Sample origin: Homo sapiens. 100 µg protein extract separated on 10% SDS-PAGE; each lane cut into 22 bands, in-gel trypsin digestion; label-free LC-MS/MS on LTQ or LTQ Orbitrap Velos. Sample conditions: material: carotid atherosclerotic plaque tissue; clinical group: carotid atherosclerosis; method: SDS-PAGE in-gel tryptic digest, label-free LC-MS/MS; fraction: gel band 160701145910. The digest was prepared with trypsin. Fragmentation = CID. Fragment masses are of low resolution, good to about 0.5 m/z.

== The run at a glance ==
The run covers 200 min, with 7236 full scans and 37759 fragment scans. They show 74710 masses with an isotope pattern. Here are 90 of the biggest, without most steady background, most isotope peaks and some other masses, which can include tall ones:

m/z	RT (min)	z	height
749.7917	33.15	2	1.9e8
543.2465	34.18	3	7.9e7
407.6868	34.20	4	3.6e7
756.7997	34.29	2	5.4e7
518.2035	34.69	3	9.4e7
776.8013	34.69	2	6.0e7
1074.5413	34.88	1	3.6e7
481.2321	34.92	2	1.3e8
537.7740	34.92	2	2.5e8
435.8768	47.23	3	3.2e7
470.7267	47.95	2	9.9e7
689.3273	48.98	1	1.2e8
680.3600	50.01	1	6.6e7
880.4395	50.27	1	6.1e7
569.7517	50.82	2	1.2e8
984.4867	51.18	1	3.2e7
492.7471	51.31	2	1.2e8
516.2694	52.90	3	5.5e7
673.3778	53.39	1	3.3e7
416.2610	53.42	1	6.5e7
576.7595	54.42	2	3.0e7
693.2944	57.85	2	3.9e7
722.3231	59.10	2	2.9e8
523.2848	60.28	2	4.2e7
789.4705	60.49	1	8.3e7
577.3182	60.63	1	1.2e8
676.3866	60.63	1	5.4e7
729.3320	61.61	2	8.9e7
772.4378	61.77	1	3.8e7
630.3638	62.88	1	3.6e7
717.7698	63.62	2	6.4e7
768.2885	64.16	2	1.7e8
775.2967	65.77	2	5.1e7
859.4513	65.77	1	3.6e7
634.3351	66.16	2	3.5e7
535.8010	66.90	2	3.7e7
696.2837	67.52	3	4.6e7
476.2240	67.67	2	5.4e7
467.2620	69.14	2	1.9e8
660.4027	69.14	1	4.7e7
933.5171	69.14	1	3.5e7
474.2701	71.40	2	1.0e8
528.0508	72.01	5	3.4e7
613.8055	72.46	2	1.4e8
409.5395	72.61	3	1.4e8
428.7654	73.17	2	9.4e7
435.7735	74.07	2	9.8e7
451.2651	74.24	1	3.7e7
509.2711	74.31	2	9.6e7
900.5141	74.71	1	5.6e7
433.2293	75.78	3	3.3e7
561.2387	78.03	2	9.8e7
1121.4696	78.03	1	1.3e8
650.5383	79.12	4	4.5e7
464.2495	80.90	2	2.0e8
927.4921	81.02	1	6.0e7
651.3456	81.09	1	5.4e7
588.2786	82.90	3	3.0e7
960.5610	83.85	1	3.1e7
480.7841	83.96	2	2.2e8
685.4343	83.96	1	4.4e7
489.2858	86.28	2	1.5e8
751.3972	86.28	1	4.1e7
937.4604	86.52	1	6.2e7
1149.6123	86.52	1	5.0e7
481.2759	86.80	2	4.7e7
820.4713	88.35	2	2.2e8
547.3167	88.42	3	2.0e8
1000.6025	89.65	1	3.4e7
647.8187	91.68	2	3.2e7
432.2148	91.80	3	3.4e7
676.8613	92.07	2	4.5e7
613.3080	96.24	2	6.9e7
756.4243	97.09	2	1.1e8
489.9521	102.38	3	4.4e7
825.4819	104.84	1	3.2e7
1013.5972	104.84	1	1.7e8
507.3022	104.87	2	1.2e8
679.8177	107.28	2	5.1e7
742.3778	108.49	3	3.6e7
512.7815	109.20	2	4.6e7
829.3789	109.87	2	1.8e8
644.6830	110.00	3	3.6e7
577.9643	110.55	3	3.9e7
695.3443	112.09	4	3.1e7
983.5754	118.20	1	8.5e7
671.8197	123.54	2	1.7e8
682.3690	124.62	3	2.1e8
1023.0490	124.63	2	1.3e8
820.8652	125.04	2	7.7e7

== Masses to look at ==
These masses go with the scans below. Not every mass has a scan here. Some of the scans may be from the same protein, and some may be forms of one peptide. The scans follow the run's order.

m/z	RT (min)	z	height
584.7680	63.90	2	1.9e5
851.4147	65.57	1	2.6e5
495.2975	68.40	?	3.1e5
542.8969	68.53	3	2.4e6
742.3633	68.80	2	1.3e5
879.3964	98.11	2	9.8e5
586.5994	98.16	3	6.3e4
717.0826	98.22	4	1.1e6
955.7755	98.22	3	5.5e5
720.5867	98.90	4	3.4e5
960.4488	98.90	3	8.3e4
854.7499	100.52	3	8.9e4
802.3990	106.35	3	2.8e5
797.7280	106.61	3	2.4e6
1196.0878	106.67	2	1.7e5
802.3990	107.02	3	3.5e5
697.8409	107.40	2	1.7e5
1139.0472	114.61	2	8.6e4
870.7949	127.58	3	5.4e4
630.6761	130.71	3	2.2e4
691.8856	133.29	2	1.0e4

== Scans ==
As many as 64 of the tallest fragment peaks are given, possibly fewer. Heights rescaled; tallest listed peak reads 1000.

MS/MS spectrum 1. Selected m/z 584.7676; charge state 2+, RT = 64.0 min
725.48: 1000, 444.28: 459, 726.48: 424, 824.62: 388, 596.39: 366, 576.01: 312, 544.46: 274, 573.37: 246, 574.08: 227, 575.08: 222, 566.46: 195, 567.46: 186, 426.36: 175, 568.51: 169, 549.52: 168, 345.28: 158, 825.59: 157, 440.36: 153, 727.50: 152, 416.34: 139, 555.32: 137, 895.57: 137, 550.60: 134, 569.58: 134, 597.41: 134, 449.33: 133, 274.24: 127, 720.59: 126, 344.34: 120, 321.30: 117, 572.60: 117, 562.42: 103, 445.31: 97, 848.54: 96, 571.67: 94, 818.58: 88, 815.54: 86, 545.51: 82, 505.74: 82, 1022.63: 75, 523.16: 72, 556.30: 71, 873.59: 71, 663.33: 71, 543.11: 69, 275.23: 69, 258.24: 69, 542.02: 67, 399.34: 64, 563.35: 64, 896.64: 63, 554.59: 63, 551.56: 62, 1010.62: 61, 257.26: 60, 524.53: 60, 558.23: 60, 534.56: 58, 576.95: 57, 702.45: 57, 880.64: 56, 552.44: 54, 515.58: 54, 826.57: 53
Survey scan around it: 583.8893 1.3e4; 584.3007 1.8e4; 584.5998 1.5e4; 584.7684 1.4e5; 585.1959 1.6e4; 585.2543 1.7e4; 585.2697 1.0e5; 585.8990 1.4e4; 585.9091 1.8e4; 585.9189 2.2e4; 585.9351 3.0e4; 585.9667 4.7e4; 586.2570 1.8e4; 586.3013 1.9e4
What each peak is: b3 274.24 | y2 321.30 | b4 345.28 | a5 416.34 | b5-H2O 426.36 | b5 444.28 | b5 M+1 445.31 | y3 449.33 | y9^2+ 534.56 | b6-H2O 555.32 | b6 573.37 | precursor-H2O^2+ 576.01 | y4 596.39 | y4 M+1 597.41 | b7-H2O 702.45 | y5 725.48 | y5 M+1 726.48 | y6 824.62 | y6 M+1 825.59 | b8 848.54 | y7 895.57 | y7 M+1 896.64 | y8 1010.62 | b9 1022.63
Leading candidate: TGDAVEFQC[Propionamide]K 90%
From: Complement factor H-related protein 5 (CFHR5, Q9BXR6)

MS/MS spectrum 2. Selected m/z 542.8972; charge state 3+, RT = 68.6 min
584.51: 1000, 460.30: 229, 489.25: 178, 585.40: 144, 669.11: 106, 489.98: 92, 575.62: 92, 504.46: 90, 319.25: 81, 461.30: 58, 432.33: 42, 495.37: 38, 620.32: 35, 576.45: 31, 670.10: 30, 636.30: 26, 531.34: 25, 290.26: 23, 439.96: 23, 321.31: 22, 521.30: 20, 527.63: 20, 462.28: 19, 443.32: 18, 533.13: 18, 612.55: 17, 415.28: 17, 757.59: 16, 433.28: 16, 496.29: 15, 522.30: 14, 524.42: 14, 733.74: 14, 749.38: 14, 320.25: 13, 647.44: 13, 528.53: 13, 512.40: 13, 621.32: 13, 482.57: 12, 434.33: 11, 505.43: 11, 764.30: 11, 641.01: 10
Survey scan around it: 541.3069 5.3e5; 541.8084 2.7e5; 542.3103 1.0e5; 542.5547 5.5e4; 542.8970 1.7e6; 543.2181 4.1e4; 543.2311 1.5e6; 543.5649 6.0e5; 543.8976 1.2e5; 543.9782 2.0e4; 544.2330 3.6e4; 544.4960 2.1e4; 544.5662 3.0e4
What each peak is: b8^2+ 489.98 | y9-H2O^2+ 495.37 | y9^2+ 504.46 | b5 620.32 | b5 M+1 621.32
Leading candidate: MEDDEEETTASTLR 60%
From: Cilia- and flagella-associated protein 90 (CFAP90, A4QMS7), if the peptide is right

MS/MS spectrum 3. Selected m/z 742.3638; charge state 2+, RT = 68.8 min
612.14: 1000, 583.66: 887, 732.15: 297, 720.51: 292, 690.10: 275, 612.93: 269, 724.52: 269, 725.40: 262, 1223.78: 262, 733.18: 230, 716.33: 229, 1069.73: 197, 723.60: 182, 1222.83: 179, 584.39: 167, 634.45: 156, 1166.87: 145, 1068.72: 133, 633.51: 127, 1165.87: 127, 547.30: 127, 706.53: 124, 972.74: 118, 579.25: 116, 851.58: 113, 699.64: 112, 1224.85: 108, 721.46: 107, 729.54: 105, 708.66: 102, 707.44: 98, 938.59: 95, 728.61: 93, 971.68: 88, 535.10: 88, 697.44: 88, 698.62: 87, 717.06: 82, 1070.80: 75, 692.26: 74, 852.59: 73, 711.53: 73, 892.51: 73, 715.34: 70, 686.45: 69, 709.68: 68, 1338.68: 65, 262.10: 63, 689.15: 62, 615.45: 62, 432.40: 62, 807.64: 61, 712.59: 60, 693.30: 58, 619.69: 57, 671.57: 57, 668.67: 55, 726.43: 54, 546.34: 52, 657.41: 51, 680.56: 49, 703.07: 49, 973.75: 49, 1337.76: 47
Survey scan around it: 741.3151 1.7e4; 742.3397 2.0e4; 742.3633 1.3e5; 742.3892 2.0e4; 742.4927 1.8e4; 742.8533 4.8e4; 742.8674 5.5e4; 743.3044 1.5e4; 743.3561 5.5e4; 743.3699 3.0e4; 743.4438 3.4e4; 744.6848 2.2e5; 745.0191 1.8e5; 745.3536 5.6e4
What each peak is: b2 262.10 | y4 432.40 | y10^2+ 535.10 | y5 546.34 | y11^2+ 583.66 | y12^2+ 612.14 | y6-H2O 615.45 | y6 633.51 | b7-H2O 720.51 | y7-H2O 728.61 | y7-NH3 729.54 | b8 851.58 | b8 M+1 852.59 | b9 938.59 | y9 971.68 | y10 1068.72 | y11 1165.87 | y12 1222.83 | b13 1337.76
Leading candidate: SC[Propionamide]GPPPQLSNGEVK 90%
From: Complement factor H-related protein 5 (CFHR5, Q9BXR6)

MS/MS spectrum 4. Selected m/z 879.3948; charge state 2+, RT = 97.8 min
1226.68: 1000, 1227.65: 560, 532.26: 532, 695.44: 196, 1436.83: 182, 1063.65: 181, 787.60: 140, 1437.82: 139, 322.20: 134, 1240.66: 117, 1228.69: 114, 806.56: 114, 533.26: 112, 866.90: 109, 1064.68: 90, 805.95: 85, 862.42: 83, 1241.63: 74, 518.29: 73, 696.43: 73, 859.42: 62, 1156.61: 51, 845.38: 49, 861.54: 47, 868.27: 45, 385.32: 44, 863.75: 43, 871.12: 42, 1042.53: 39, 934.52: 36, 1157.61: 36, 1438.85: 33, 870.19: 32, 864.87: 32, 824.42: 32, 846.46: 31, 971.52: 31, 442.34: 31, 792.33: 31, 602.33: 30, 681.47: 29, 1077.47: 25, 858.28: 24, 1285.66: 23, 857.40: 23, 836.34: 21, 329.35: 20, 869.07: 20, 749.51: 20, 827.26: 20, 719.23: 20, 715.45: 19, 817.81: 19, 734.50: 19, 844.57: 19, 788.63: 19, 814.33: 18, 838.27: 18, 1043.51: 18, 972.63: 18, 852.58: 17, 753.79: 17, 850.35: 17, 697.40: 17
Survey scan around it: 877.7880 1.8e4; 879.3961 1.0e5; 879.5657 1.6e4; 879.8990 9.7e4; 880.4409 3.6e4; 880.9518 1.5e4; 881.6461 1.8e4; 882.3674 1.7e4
What each peak is: y2 322.20 | y4 532.26 | y4 M+1 533.26 | b5 602.33 | y5 695.44 | y5 M+1 696.43 | y12^2+ or b7 787.60 | y6 824.42 | b8 934.52 | y7 971.52 | y7 M+1 972.63 | b9 1063.65 | b9 M+1 1064.68 | y9 1156.61 | y9 M+1 1157.61 | b10 1226.68 | b10 M+1 1227.65 | y10 1285.66 | b12 1436.83 | b12 M+1 1437.82
Leading candidate: AIC[Carbamidomethyl]QEGKFEYPIC[Carbamidomethyl]E[Methyl] 90%
From: Complement factor H-related protein 5 (CFHR5, Q9BXR6)

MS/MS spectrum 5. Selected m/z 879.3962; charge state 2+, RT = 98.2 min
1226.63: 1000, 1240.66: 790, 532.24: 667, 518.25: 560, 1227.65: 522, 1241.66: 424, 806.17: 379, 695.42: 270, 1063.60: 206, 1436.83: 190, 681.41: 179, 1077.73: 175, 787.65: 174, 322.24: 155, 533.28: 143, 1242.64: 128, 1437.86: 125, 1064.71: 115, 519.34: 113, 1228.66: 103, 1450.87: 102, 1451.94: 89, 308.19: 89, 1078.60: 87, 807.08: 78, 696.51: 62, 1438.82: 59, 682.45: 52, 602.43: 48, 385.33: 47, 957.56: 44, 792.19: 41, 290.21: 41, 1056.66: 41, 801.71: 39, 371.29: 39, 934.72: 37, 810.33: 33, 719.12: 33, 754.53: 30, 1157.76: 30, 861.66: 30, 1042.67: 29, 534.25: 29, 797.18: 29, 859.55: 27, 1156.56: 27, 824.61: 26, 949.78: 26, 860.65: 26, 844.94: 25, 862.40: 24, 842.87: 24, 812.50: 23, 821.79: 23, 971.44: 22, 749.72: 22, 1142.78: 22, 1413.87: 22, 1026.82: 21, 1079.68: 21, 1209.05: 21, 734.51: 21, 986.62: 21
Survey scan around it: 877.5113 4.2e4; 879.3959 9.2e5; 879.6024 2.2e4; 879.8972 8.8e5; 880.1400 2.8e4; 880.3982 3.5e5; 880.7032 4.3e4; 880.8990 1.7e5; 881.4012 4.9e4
What each peak is: y2-H2O 290.21 | y2 308.19 | y4 518.25 | y4 M+1 519.34 | b5 602.43 | y5 681.41 | y5 M+1 682.45 | y12^2+ 787.65 | b13^2+ 806.17 | y6 810.33 | y7 957.56 | b9 1077.73 | b9 M+1 1078.60 | y9 1156.56 | b10 1240.66 | b10 M+1 1241.66 | y11 1413.87 | b12 1450.87 | b12 M+1 1451.94
Leading candidate: AIC[Carbamidomethyl]QEGK[Methyl]FEYPIC[Carbamidomethyl]E 30%; alternatively AIC[Carbamidomethyl]QEGKFEYPIC[Carbamidomethyl]E[Methyl] 20%; alternatively AIC[Carbamidomethyl]QEGKFE[Methyl]YPIC[Carbamidomethyl]E 20%; alternatively AIC[Carbamidomethyl]QE[Methyl]GKFEYPIC[Carbamidomethyl]E 5%
From: Complement factor H-related protein 5 (CFHR5, Q9BXR6), if the peptide is right

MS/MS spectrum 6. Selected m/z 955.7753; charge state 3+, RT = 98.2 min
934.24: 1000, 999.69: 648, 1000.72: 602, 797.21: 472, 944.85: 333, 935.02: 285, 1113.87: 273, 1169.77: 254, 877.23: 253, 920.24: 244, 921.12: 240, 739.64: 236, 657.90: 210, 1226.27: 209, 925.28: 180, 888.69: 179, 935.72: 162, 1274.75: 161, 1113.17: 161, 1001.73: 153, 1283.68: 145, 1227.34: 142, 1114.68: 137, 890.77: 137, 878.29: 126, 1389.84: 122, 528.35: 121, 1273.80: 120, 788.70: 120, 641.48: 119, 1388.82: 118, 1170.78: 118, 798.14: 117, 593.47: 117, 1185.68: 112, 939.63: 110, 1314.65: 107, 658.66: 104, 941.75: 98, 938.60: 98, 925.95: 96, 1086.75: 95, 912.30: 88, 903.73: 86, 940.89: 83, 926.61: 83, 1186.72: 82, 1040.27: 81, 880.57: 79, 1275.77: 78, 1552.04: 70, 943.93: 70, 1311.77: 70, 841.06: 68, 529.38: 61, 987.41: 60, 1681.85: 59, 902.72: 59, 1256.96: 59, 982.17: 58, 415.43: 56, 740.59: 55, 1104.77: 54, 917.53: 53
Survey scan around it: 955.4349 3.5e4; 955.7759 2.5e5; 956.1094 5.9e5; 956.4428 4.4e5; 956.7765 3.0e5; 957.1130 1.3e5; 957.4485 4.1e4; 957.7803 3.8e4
What each peak is: y4 415.43 | y5 528.35 | b10^2+ 593.47 | y6 641.48 | b11^2+ 657.90 | b12^2+ 739.64 | y7 788.70 | b13^2+ 797.21 | y14^2+ 841.06 | b14^2+ 877.23 | y15^2+ 890.77 | y8 902.72 | b15^2+ 934.24 | b8 987.41 | y9 999.69 | b9 1086.75 | b18^2+ 1113.17 | y10 1113.87 | y10 M+1 1114.68 | b19^2+ 1169.77 | b10 1185.68 | b10 M+1 1186.72 | b20^2+ 1226.27 | y11 1273.80 | b22^2+ 1311.77 | b11 1314.65 | y12 1388.82 | y12 M+1 1389.84 | y13 1552.04
Leading candidate: KEEYGHNEVVEYDC[Carbamidomethyl]NPNFIINGPK 99%
From: Complement factor H-related protein 5 (CFHR5, Q9BXR6)

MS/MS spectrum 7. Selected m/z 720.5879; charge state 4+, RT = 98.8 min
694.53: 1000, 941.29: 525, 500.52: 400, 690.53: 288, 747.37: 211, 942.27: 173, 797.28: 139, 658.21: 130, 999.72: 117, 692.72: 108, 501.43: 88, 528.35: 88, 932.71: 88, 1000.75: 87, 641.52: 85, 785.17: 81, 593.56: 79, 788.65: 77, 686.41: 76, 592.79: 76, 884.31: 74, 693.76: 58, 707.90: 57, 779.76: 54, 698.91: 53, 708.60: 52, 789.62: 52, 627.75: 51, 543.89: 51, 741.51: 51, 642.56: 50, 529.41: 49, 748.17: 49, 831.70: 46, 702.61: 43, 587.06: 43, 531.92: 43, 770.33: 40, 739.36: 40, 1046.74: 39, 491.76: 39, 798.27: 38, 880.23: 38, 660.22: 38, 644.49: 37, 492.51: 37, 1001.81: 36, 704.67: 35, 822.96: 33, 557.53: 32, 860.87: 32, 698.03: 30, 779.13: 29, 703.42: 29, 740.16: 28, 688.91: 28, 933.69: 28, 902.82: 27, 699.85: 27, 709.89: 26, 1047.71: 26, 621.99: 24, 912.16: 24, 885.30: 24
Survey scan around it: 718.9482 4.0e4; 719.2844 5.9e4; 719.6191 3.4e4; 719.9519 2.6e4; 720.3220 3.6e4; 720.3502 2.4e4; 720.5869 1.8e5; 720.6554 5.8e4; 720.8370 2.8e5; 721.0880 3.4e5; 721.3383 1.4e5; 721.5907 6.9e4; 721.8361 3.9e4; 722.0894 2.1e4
Against scan 6, this peptide measures about 14.02 Da heavier. Shared peaks include that scan's b11^2+, b13^2+, y5, y6 and y9. Moved by the same mass, divided by the ion's charge: scan 6's b15^2+ to 941.29.
What each peak is: y9^2+ 500.52 | y5 528.35 | y6 641.52 | b11^2+ 658.21 | b18^3+ 747.37 | b19^3+ 785.17 | b13^2+ 797.28 | b15^2+ 941.29 | y9 999.72 | y9 M+1 1000.75
Leading candidate: KEEYGHNEVVEYDC[Propionamide]NPNFIINGPK 85%
From: Complement factor H-related protein 5 (CFHR5, Q9BXR6)

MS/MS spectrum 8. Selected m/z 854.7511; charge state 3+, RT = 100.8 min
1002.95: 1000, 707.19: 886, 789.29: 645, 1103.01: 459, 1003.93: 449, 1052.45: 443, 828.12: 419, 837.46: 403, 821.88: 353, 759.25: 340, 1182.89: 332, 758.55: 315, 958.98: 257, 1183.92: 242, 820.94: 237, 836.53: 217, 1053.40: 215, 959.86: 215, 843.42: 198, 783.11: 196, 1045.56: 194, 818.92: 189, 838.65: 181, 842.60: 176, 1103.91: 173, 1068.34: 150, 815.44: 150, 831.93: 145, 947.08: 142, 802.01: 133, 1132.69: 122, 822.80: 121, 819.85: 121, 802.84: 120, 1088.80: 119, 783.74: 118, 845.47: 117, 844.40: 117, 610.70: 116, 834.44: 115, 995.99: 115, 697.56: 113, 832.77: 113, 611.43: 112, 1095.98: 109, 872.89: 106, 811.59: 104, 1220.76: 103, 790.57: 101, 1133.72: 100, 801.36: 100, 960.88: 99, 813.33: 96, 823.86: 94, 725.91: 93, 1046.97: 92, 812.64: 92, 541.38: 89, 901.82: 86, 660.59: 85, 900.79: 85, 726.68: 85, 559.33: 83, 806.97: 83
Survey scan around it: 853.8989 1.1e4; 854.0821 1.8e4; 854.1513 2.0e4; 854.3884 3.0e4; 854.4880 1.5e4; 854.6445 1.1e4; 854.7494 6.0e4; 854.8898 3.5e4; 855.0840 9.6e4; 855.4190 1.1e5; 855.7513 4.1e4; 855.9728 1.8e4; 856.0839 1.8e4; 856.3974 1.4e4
What each peak is: b5 559.33 | y11^2+ 660.59 | y13^2+ 758.55 | y6-H2O 801.36 | y16^2+ 958.98 | y17^2+ 1002.95 | y18^2+ 1052.45 | y19^2+ 1103.01 | y20^2+ 1182.89 | y10 1220.76
Leading candidate: TPC[Carbamidomethyl]TVSC[Propionamide]NIPVVSGKEC[Carbamidomethyl]EEIIR 70%
From: Fibrinogen beta chain (FGB, P02675), if the peptide is right

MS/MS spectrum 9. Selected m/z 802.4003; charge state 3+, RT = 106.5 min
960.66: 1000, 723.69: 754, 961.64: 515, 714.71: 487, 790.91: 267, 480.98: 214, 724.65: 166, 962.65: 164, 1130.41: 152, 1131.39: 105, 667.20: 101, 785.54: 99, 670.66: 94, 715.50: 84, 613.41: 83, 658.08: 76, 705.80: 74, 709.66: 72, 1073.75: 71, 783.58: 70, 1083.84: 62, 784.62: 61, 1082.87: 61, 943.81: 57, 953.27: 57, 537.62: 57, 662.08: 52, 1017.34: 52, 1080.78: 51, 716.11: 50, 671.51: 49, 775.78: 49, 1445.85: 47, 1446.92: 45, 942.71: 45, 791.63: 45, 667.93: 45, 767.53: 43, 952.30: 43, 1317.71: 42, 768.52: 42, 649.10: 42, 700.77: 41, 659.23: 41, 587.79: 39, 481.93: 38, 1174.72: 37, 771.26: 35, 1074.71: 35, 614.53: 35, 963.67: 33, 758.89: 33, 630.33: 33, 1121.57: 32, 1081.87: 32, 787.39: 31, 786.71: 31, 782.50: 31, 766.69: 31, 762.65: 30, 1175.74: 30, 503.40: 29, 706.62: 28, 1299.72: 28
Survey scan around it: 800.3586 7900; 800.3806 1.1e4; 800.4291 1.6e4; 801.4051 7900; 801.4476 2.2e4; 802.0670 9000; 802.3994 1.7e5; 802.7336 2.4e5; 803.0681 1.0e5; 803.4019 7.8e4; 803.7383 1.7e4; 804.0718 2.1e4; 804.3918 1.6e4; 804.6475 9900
What each peak is: nothing assigned
Leading candidate: unidentified

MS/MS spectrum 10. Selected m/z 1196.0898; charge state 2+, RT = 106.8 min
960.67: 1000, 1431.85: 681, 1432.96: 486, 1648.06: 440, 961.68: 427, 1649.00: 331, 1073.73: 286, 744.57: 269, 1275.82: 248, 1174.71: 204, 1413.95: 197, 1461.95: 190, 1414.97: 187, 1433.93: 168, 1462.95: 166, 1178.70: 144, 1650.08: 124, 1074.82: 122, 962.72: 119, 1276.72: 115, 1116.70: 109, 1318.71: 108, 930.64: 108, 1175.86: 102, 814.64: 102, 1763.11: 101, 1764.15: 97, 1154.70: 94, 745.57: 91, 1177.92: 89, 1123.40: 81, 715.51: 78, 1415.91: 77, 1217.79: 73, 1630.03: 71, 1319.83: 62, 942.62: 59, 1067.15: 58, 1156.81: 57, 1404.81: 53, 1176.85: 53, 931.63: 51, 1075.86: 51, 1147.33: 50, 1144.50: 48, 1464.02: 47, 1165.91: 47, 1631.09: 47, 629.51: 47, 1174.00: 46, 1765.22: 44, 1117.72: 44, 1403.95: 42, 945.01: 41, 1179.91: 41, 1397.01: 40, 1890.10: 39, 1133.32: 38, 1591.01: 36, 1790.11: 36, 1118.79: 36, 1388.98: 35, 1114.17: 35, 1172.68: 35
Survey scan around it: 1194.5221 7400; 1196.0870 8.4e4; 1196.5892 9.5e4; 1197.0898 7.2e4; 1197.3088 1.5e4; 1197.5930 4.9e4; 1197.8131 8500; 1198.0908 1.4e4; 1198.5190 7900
What each peak is: b5 629.51 | b6 744.57 | b8 930.64 | y8-H2O 942.62 | y8 960.67 | y8 M+1 961.68 | y9 1073.73 | y9 M+1 1074.82 | b9 1116.70 | b9 M+1 1117.72 | b19^2+ or y19-H2O^2+ 1123.40 | y10-H2O 1156.81 | y10 1174.71 | y10 M+1 1175.86 | b10 1217.79 | y11 1275.82 | y11 M+1 1276.72 | b11 1318.71 | b11 M+1 1319.83 | a12 1403.95 | b12-H2O 1413.95 | b12-H2O M+1 1414.97 | b12 1431.85 | b12 M+1 1432.96 | y12 1461.95 | y12 M+1 1462.95 | y13 1591.01 | y14 1648.06 | y14 M+1 1649.00 | y15 1763.11 | y15 M+1 1764.15 | b15 1790.11
Leading candidate: KIQC[Carbamidomethyl]VDGEWTTLPTC[Carbamidomethyl]VEQVK 99%
From: Complement factor H-related protein 5 (CFHR5, Q9BXR6)

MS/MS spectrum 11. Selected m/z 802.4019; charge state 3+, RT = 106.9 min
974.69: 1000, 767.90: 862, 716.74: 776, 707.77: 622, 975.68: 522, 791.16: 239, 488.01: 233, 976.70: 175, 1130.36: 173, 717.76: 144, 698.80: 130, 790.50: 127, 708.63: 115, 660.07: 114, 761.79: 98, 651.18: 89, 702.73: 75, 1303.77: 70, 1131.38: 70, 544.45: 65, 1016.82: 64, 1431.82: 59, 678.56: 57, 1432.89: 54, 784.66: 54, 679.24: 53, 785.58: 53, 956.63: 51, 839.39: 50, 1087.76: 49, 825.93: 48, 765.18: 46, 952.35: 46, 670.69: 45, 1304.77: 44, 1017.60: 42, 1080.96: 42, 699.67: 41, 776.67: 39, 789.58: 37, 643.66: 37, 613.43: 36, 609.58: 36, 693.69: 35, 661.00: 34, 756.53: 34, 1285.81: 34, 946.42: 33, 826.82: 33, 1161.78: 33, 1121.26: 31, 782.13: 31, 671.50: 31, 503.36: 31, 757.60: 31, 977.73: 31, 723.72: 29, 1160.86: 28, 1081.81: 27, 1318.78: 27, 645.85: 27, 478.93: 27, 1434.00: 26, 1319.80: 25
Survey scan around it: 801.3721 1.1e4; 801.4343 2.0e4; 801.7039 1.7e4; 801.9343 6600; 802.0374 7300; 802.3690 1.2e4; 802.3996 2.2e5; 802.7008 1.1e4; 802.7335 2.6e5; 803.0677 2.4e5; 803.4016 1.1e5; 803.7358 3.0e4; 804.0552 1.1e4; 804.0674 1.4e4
What each peak is: y8^2+ 488.01 | y4 503.36 | b11-H2O^2+ or b11-NH3^2+ 651.18 | b11^2+ 660.07 | b12-H2O^2+ or b12-NH3^2+ 707.77 | b12^2+ 716.74 | y8 974.69 | y8 M+1 975.68 | y9 1087.76 | b19^2+ or y19-H2O^2+ 1130.36 | b11 1318.78 | b11 M+1 1319.80 | b12 1431.82 | b12 M+1 1432.89
Leading candidate: KIQC[Carbamidomethyl]VDGEWTTLPTC[Propionamide]VEQVK 40%
From: Complement factor H-related protein 5 (CFHR5, Q9BXR6), if the peptide is right

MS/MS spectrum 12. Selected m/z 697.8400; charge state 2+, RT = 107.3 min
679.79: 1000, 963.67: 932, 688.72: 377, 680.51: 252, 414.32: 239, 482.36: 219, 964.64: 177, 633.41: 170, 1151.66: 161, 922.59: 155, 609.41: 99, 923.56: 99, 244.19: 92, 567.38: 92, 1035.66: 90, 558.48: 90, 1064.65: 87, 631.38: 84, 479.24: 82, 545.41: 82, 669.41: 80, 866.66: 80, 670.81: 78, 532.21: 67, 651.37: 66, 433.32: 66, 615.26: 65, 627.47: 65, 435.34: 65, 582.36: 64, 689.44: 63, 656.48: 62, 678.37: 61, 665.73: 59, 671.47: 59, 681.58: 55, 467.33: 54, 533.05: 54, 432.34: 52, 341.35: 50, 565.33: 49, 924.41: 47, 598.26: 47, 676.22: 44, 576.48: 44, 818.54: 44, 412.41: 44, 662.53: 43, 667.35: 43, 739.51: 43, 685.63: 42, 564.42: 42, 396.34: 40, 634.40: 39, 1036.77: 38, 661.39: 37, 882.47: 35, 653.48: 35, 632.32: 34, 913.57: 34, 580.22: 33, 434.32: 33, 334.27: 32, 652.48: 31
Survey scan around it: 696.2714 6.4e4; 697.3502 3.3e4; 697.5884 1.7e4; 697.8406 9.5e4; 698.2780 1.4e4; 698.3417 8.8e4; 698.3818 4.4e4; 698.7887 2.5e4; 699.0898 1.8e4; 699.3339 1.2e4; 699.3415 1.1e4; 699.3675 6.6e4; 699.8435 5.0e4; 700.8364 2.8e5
What each peak is: b2 244.19 | b4-H2O 414.32 | b4 432.34 | y4 482.36 | y10-H2O^2+ 567.38 | y10^2+ 576.48 | y5 656.48 | y11^2+ 669.41 | precursor-H2O^2+ 688.72 | b7 739.51 | y7 866.66 | b8 913.57 | y8 963.67 | y8 M+1 964.64 | y9 1064.65 | y10 1151.66
Leading candidate: GWSTPPIC[Propionamide]SFTK 90%
From: Complement factor H-related protein 5 (CFHR5, Q9BXR6)

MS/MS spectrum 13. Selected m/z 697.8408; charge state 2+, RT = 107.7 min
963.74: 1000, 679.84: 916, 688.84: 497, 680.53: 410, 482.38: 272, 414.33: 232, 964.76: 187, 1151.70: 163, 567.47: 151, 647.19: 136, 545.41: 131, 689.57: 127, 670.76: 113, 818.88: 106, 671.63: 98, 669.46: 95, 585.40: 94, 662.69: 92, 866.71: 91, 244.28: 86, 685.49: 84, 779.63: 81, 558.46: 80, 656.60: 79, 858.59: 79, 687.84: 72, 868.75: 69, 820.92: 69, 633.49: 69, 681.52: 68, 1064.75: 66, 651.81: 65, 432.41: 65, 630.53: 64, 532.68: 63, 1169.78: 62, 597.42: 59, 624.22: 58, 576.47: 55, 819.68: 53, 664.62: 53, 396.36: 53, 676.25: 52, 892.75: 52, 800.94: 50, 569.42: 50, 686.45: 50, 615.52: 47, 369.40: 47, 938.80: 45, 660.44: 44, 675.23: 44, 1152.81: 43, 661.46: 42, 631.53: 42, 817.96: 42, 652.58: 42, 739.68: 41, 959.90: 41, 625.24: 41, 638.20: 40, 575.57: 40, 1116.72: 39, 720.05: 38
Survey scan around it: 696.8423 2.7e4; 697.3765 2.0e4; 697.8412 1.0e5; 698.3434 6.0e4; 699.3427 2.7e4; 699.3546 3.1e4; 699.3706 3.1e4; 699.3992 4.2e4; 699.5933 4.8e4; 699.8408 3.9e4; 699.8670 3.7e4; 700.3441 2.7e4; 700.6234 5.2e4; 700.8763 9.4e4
The same precursor as scan 12 and at about the same time. Shared peaks include that scan's y4, y5, y7, y8, y9, y10, y10^2+ and y11^2+.
What each peak is: b2 244.28 | b4-H2O 414.33 | b4 432.41 | y4 482.38 | y10-H2O^2+ 567.47 | y10^2+ 576.47 | y5 656.60 | y11^2+ 669.46 | precursor-H2O^2+ 688.84 | b7 739.68 | y7 866.71 | y8 963.74 | y8 M+1 964.76 | y9 1064.75 | y10 1151.70 | y10 M+1 1152.81
Leading candidate: GWSTPPIC[Propionamide]SFTK 65%
From: Complement factor H-related protein 5 (CFHR5, Q9BXR6), if the peptide is right

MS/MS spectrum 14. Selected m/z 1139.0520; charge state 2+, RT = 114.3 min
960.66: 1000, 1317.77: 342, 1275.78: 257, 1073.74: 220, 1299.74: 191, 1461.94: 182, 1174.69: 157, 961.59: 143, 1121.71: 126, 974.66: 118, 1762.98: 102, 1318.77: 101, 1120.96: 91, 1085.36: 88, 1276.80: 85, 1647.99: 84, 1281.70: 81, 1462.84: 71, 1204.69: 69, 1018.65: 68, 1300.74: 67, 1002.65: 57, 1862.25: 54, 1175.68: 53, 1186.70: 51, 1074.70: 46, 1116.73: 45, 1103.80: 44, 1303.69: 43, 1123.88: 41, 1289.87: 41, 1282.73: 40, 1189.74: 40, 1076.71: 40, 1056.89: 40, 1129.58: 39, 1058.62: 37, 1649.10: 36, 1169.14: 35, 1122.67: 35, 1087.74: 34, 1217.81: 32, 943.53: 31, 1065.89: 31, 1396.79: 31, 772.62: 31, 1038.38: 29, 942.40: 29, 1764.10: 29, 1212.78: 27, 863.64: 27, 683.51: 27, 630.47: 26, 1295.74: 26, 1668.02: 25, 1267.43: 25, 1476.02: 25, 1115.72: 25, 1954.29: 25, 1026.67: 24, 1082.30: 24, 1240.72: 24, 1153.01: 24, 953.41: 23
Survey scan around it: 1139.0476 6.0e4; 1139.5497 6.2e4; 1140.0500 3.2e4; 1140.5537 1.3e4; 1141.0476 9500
Compared with scan 10, this peptide measures about 114.08 Da lighter. Shared peaks include scan 10's y8, y9, y10, y11, y12, y14 and y15. Moved by the same mass: that scan's b6 to 630.47 (b5 here), b9 to 1002.65 (b8 here), b11 to 1204.69 (b10 here), b12 to 1317.77 (b11 here).
What each peak is: b5 630.47 | y7 863.64 | y8-NH3 943.53 | y8 960.66 | y8 M+1 961.59 | a8 974.66 | b8 1002.65 | y17^2+ 1018.65 | y9 1073.74 | y9 M+1 1074.70 | y10 1174.69 | y10 M+1 1175.68 | b10-H2O 1186.70 | b10 1204.69 | y11 1275.78 | y11 M+1 1276.80 | a11 1289.87 | b11-H2O 1299.74 | b11 1317.77 | b11 M+1 1318.77 | b12-H2O 1396.79 | y12 1461.94 | y12 M+1 1462.84 | y14 1647.99 | y14 M+1 1649.10 | y15 1762.98 | y15 M+1 1764.10
Leading candidate: IQC[Propionamide]VDGEWTTLPTC[Carbamidomethyl]VEQVK 90%
From: Complement factor H-related protein 5 (CFHR5, Q9BXR6)

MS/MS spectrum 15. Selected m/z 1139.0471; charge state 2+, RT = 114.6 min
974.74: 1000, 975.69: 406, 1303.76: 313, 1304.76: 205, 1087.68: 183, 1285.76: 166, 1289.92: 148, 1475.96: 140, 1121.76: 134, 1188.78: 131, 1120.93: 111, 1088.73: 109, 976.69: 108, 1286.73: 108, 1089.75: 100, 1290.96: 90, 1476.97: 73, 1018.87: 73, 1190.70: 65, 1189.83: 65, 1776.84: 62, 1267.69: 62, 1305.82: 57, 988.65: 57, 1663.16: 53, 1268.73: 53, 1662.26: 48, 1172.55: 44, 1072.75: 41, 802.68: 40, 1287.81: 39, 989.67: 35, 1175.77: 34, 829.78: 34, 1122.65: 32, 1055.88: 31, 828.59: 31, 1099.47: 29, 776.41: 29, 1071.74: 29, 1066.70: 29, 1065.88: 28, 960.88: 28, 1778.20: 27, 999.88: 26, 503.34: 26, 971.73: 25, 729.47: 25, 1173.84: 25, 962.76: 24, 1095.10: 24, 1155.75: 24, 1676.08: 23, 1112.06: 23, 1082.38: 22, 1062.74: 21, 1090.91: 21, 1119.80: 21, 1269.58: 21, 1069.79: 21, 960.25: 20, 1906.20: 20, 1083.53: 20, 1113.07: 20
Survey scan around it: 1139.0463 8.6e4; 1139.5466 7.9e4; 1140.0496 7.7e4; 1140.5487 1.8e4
What each peak is: y4 503.34 | y6 776.41 | b7 802.68 | b8-NH3 971.73 | y8 974.74 | y8 M+1 975.69 | b8 988.65 | b8 M+1 989.67 | y17^2+ 1018.87 | y9-H2O 1069.79 | b9-H2O 1071.74 | b9-NH3 1072.75 | y9 1087.68 | y9 M+1 1088.73 | b10-H2O 1172.55 | y10 1188.78 | y10 M+1 1189.83 | b10 1190.70 | b11-H2O 1285.76 | y11 1289.92 | y11 M+1 1290.96 | b11 1303.76 | b11 M+1 1304.76 | y12 1475.96 | y12 M+1 1476.97 | b14 1676.08
Leading candidate: IQC[Carbamidomethyl]VDGEWTTLPTC[Propionamide]VEQVK 85%
From: Complement factor H-related protein 5 (CFHR5, Q9BXR6)

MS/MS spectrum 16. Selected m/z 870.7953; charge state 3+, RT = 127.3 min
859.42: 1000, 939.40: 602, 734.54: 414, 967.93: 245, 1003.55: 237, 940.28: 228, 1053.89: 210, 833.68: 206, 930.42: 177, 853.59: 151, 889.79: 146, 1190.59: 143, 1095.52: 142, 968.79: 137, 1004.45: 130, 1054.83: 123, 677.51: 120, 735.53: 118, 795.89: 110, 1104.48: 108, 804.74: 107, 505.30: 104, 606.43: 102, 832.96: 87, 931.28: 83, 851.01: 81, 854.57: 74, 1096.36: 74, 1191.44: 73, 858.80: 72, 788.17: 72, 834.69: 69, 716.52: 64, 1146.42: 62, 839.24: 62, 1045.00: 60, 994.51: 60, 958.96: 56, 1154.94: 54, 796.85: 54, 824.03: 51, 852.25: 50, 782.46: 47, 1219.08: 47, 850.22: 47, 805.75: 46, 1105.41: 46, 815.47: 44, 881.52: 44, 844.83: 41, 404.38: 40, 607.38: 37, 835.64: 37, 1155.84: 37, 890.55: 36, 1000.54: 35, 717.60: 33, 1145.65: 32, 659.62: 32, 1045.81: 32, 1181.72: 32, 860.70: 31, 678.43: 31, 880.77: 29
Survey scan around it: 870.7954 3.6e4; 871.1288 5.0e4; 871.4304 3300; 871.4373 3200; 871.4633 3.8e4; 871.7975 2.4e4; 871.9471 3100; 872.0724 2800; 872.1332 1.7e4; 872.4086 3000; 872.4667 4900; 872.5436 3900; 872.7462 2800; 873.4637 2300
What each peak is: nothing assigned
Leading candidate: no confident match

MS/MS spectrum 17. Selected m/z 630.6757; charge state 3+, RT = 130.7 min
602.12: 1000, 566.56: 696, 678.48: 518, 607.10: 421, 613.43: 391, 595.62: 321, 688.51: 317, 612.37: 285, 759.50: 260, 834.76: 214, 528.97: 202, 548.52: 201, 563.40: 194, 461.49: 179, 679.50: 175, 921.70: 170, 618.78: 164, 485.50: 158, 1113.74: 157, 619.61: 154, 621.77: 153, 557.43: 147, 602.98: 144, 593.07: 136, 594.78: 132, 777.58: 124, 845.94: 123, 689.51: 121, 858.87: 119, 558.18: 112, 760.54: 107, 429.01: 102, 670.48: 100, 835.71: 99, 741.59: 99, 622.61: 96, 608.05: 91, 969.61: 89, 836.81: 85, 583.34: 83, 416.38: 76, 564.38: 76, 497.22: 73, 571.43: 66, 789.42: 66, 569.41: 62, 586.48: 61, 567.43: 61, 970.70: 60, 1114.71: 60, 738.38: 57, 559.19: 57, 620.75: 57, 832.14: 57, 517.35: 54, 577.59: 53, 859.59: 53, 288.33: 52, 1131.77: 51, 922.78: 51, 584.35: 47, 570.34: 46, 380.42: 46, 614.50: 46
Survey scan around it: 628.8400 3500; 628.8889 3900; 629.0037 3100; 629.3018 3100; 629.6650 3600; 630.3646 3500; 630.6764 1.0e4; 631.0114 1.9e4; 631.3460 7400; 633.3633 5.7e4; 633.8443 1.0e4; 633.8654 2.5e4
What each peak is: y2 288.33 | y3 416.38 | b8^2+ 429.01 | y8^2+ 461.49 | b9^2+ 485.50 | b10^2+ 528.97 | b11-H2O^2+ 548.52 | b11^2+ or y10-H2O^2+ 557.43 | y4 563.40 | y4 M+1 564.38 | y10^2+ 566.56 | b5-H2O 571.43 | y11-H2O^2+ 593.07 | y11^2+ 602.12 | b12^2+ 607.10 | b6-H2O 670.48 | y5 678.48 | y5 M+1 679.50 | b6 688.51 | b6 M+1 689.51 | b7-H2O 741.59 | b7 759.50 | y6 777.58 | y15^2+ 845.94 | b16^2+ 858.87 | y8 921.70 | y8 M+1 922.78 | b9 969.61 | b9 M+1 970.70 | b11 1113.74 | y10 1131.77
Leading candidate: VTLTC[Propionamide]VAPLSGVDFQLR 75%
From: Alpha-1B-glycoprotein (A1BG, P04217), if the peptide is right

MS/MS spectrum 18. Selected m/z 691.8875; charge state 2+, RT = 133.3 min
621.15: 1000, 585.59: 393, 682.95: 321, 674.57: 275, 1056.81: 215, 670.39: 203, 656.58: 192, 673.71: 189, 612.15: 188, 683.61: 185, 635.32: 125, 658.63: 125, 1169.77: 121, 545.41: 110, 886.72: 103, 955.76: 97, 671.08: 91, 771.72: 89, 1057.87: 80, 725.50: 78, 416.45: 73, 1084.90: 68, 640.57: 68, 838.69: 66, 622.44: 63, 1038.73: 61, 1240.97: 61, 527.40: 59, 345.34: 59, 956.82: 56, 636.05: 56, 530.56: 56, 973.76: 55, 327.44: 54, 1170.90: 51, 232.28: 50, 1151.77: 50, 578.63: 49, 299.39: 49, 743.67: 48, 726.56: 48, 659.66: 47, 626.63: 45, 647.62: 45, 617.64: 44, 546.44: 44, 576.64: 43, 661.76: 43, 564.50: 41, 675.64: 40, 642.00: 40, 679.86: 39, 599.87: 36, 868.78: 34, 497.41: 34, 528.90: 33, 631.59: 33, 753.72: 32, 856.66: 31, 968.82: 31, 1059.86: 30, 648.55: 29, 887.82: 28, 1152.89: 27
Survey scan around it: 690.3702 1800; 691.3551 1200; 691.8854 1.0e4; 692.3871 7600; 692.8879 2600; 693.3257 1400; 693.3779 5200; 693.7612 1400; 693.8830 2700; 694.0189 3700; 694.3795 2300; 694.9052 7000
What each peak is: y2 232.28 | a4 299.39 | y3 345.34 | y4 416.45 | b6 497.41 | y5-H2O 527.40 | y5 545.41 | y5 M+1 546.44 | y11^2+ 585.59 | y12-H2O^2+ or b7 612.15 | y12^2+ 621.15 | y6-H2O 640.57 | y13^2+ 656.58 | y6 658.63 | y6 M+1 659.66 | precursor-H2O^2+ 682.95 | b8 725.50 | y7-H2O 753.72 | y7 771.72 | b9 838.69 | y8-H2O 868.78 | y8 886.72 | y8 M+1 887.82 | y9-H2O 955.76 | y9 973.76 | y10 1056.81 | y10 M+1 1057.87 | y11 1169.77 | y11 M+1 1170.90 | y12 1240.97
Leading candidate: AAAIT[Dehydrated]SDILEALGR 60%; alternatively AAAITS[Dehydrated]DILEALGR 15%; alternatively AAAITSD[Dehydrated]ILEALGR 5%; alternatively AAAITSDILE[Dehydrated]ALGR 5%
From: Periostin (POSTN, Q15063)

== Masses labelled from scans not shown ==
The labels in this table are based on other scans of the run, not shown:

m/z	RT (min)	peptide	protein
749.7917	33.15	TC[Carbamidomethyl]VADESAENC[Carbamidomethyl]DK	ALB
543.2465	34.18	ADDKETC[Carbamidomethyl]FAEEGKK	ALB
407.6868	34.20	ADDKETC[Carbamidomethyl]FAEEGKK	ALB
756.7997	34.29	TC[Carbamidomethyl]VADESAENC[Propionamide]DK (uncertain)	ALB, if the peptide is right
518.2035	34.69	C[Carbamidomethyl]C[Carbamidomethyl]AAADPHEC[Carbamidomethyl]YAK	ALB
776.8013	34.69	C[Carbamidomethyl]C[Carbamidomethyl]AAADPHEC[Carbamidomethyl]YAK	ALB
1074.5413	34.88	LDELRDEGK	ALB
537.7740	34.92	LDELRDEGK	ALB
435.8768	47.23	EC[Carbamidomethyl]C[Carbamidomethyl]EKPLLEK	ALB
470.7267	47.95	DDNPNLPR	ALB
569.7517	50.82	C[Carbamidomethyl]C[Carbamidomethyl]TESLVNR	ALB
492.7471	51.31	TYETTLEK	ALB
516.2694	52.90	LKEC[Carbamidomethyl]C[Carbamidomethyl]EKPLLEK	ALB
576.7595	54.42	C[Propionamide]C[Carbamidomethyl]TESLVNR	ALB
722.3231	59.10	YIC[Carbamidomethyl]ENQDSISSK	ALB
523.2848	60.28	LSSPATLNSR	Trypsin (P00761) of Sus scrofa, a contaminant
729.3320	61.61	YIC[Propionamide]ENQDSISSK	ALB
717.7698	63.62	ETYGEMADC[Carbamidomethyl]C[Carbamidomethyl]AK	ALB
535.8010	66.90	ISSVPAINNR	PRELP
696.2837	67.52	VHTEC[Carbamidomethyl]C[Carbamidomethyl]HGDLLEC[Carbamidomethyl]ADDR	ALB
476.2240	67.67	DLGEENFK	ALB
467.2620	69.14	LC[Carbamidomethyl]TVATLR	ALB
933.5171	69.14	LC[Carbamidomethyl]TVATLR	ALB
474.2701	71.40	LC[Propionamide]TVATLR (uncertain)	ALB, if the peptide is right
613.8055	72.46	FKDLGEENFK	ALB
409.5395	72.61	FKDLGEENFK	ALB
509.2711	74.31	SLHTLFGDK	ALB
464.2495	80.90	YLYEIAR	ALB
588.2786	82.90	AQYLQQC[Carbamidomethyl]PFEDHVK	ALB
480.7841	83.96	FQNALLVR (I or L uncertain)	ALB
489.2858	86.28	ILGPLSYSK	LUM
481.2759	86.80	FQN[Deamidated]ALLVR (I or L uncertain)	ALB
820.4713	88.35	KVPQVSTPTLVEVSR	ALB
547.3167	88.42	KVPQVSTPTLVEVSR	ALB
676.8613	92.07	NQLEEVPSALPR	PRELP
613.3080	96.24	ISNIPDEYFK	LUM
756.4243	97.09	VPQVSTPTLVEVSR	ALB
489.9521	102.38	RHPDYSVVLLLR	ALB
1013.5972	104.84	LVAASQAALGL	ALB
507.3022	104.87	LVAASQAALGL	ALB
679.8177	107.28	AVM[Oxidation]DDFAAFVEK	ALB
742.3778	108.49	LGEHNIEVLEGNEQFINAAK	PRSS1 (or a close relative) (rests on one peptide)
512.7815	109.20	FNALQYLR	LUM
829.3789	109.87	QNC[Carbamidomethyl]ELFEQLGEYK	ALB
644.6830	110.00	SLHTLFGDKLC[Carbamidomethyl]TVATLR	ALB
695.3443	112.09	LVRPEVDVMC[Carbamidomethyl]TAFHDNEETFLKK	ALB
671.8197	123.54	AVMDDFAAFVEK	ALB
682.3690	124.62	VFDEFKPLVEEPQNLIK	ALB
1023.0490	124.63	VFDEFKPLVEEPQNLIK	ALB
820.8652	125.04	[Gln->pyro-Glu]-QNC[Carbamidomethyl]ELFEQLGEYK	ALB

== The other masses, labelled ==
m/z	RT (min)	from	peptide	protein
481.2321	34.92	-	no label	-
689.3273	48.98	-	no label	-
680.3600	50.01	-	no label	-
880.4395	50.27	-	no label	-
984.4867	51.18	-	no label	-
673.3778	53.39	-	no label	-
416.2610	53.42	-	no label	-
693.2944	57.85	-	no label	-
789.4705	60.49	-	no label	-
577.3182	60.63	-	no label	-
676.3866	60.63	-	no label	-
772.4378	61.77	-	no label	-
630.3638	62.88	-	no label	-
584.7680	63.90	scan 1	TGDAVEFQC[Propionamide]K	CFHR5
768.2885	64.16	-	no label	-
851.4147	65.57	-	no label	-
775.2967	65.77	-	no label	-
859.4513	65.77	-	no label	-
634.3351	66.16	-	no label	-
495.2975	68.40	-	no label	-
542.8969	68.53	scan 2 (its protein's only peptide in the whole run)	MEDDEEETTASTLR (uncertain)	CFAP90, if the peptide is right (rests on one peptide)
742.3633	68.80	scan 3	SC[Propionamide]GPPPQLSNGEVK	CFHR5
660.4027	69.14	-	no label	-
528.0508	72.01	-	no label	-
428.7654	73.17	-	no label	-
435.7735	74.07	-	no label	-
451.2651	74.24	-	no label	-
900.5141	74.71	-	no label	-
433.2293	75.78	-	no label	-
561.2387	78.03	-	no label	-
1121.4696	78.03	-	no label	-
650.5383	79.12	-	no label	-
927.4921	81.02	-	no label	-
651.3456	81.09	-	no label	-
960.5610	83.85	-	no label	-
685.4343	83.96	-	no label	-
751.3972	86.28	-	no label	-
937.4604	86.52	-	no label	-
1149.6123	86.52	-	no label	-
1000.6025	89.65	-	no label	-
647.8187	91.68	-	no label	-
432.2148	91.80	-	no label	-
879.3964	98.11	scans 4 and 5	AIC[Carbamidomethyl]QEGKFEYPIC[Carbamidomethyl]E[Methyl]	CFHR5
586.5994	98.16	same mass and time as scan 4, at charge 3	AIC[Carbamidomethyl]QEGKFEYPIC[Carbamidomethyl]E[Methyl]	CFHR5
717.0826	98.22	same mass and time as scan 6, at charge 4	KEEYGHNEVVEYDC[Carbamidomethyl]NPNFIINGPK	CFHR5
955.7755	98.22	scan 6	KEEYGHNEVVEYDC[Carbamidomethyl]NPNFIINGPK	CFHR5
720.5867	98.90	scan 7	KEEYGHNEVVEYDC[Propionamide]NPNFIINGPK	CFHR5
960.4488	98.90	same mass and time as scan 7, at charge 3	KEEYGHNEVVEYDC[Propionamide]NPNFIINGPK	CFHR5
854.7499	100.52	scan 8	TPC[Carbamidomethyl]TVSC[Propionamide]NIPVVSGKEC[Carbamidomethyl]EEIIR (uncertain)	FGB, if the peptide is right
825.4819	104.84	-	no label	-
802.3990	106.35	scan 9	no label	-
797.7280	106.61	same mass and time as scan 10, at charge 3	KIQC[Carbamidomethyl]VDGEWTTLPTC[Carbamidomethyl]VEQVK	CFHR5
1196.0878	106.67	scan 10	KIQC[Carbamidomethyl]VDGEWTTLPTC[Carbamidomethyl]VEQVK	CFHR5
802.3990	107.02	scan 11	KIQC[Carbamidomethyl]VDGEWTTLPTC[Propionamide]VEQVK (only a guess)	CFHR5, if the peptide is right
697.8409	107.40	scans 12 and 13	GWSTPPIC[Propionamide]SFTK	CFHR5
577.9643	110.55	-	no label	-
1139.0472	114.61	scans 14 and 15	IQC[Propionamide]VDGEWTTLPTC[Carbamidomethyl]VEQVK	CFHR5
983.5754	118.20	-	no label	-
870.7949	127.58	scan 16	no label	-
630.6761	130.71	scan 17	VTLTC[Propionamide]VAPLSGVDFQLR (uncertain)	A1BG, if the peptide is right
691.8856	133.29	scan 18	AAAIT[Dehydrated]SDILEALGR (site uncertain)	POSTN

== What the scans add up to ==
- Scans 1, 3, 4, 6, 7, 10, 12, 14 and 15: 7 peptides of Complement factor H-related protein 5 (CFHR5, Q9BXR6). These scans cover residues 133-144, 207-220, 224-267, 533-542 and 556-569 of its 569 residues. Scans 5, 11 and 13 may belong here too.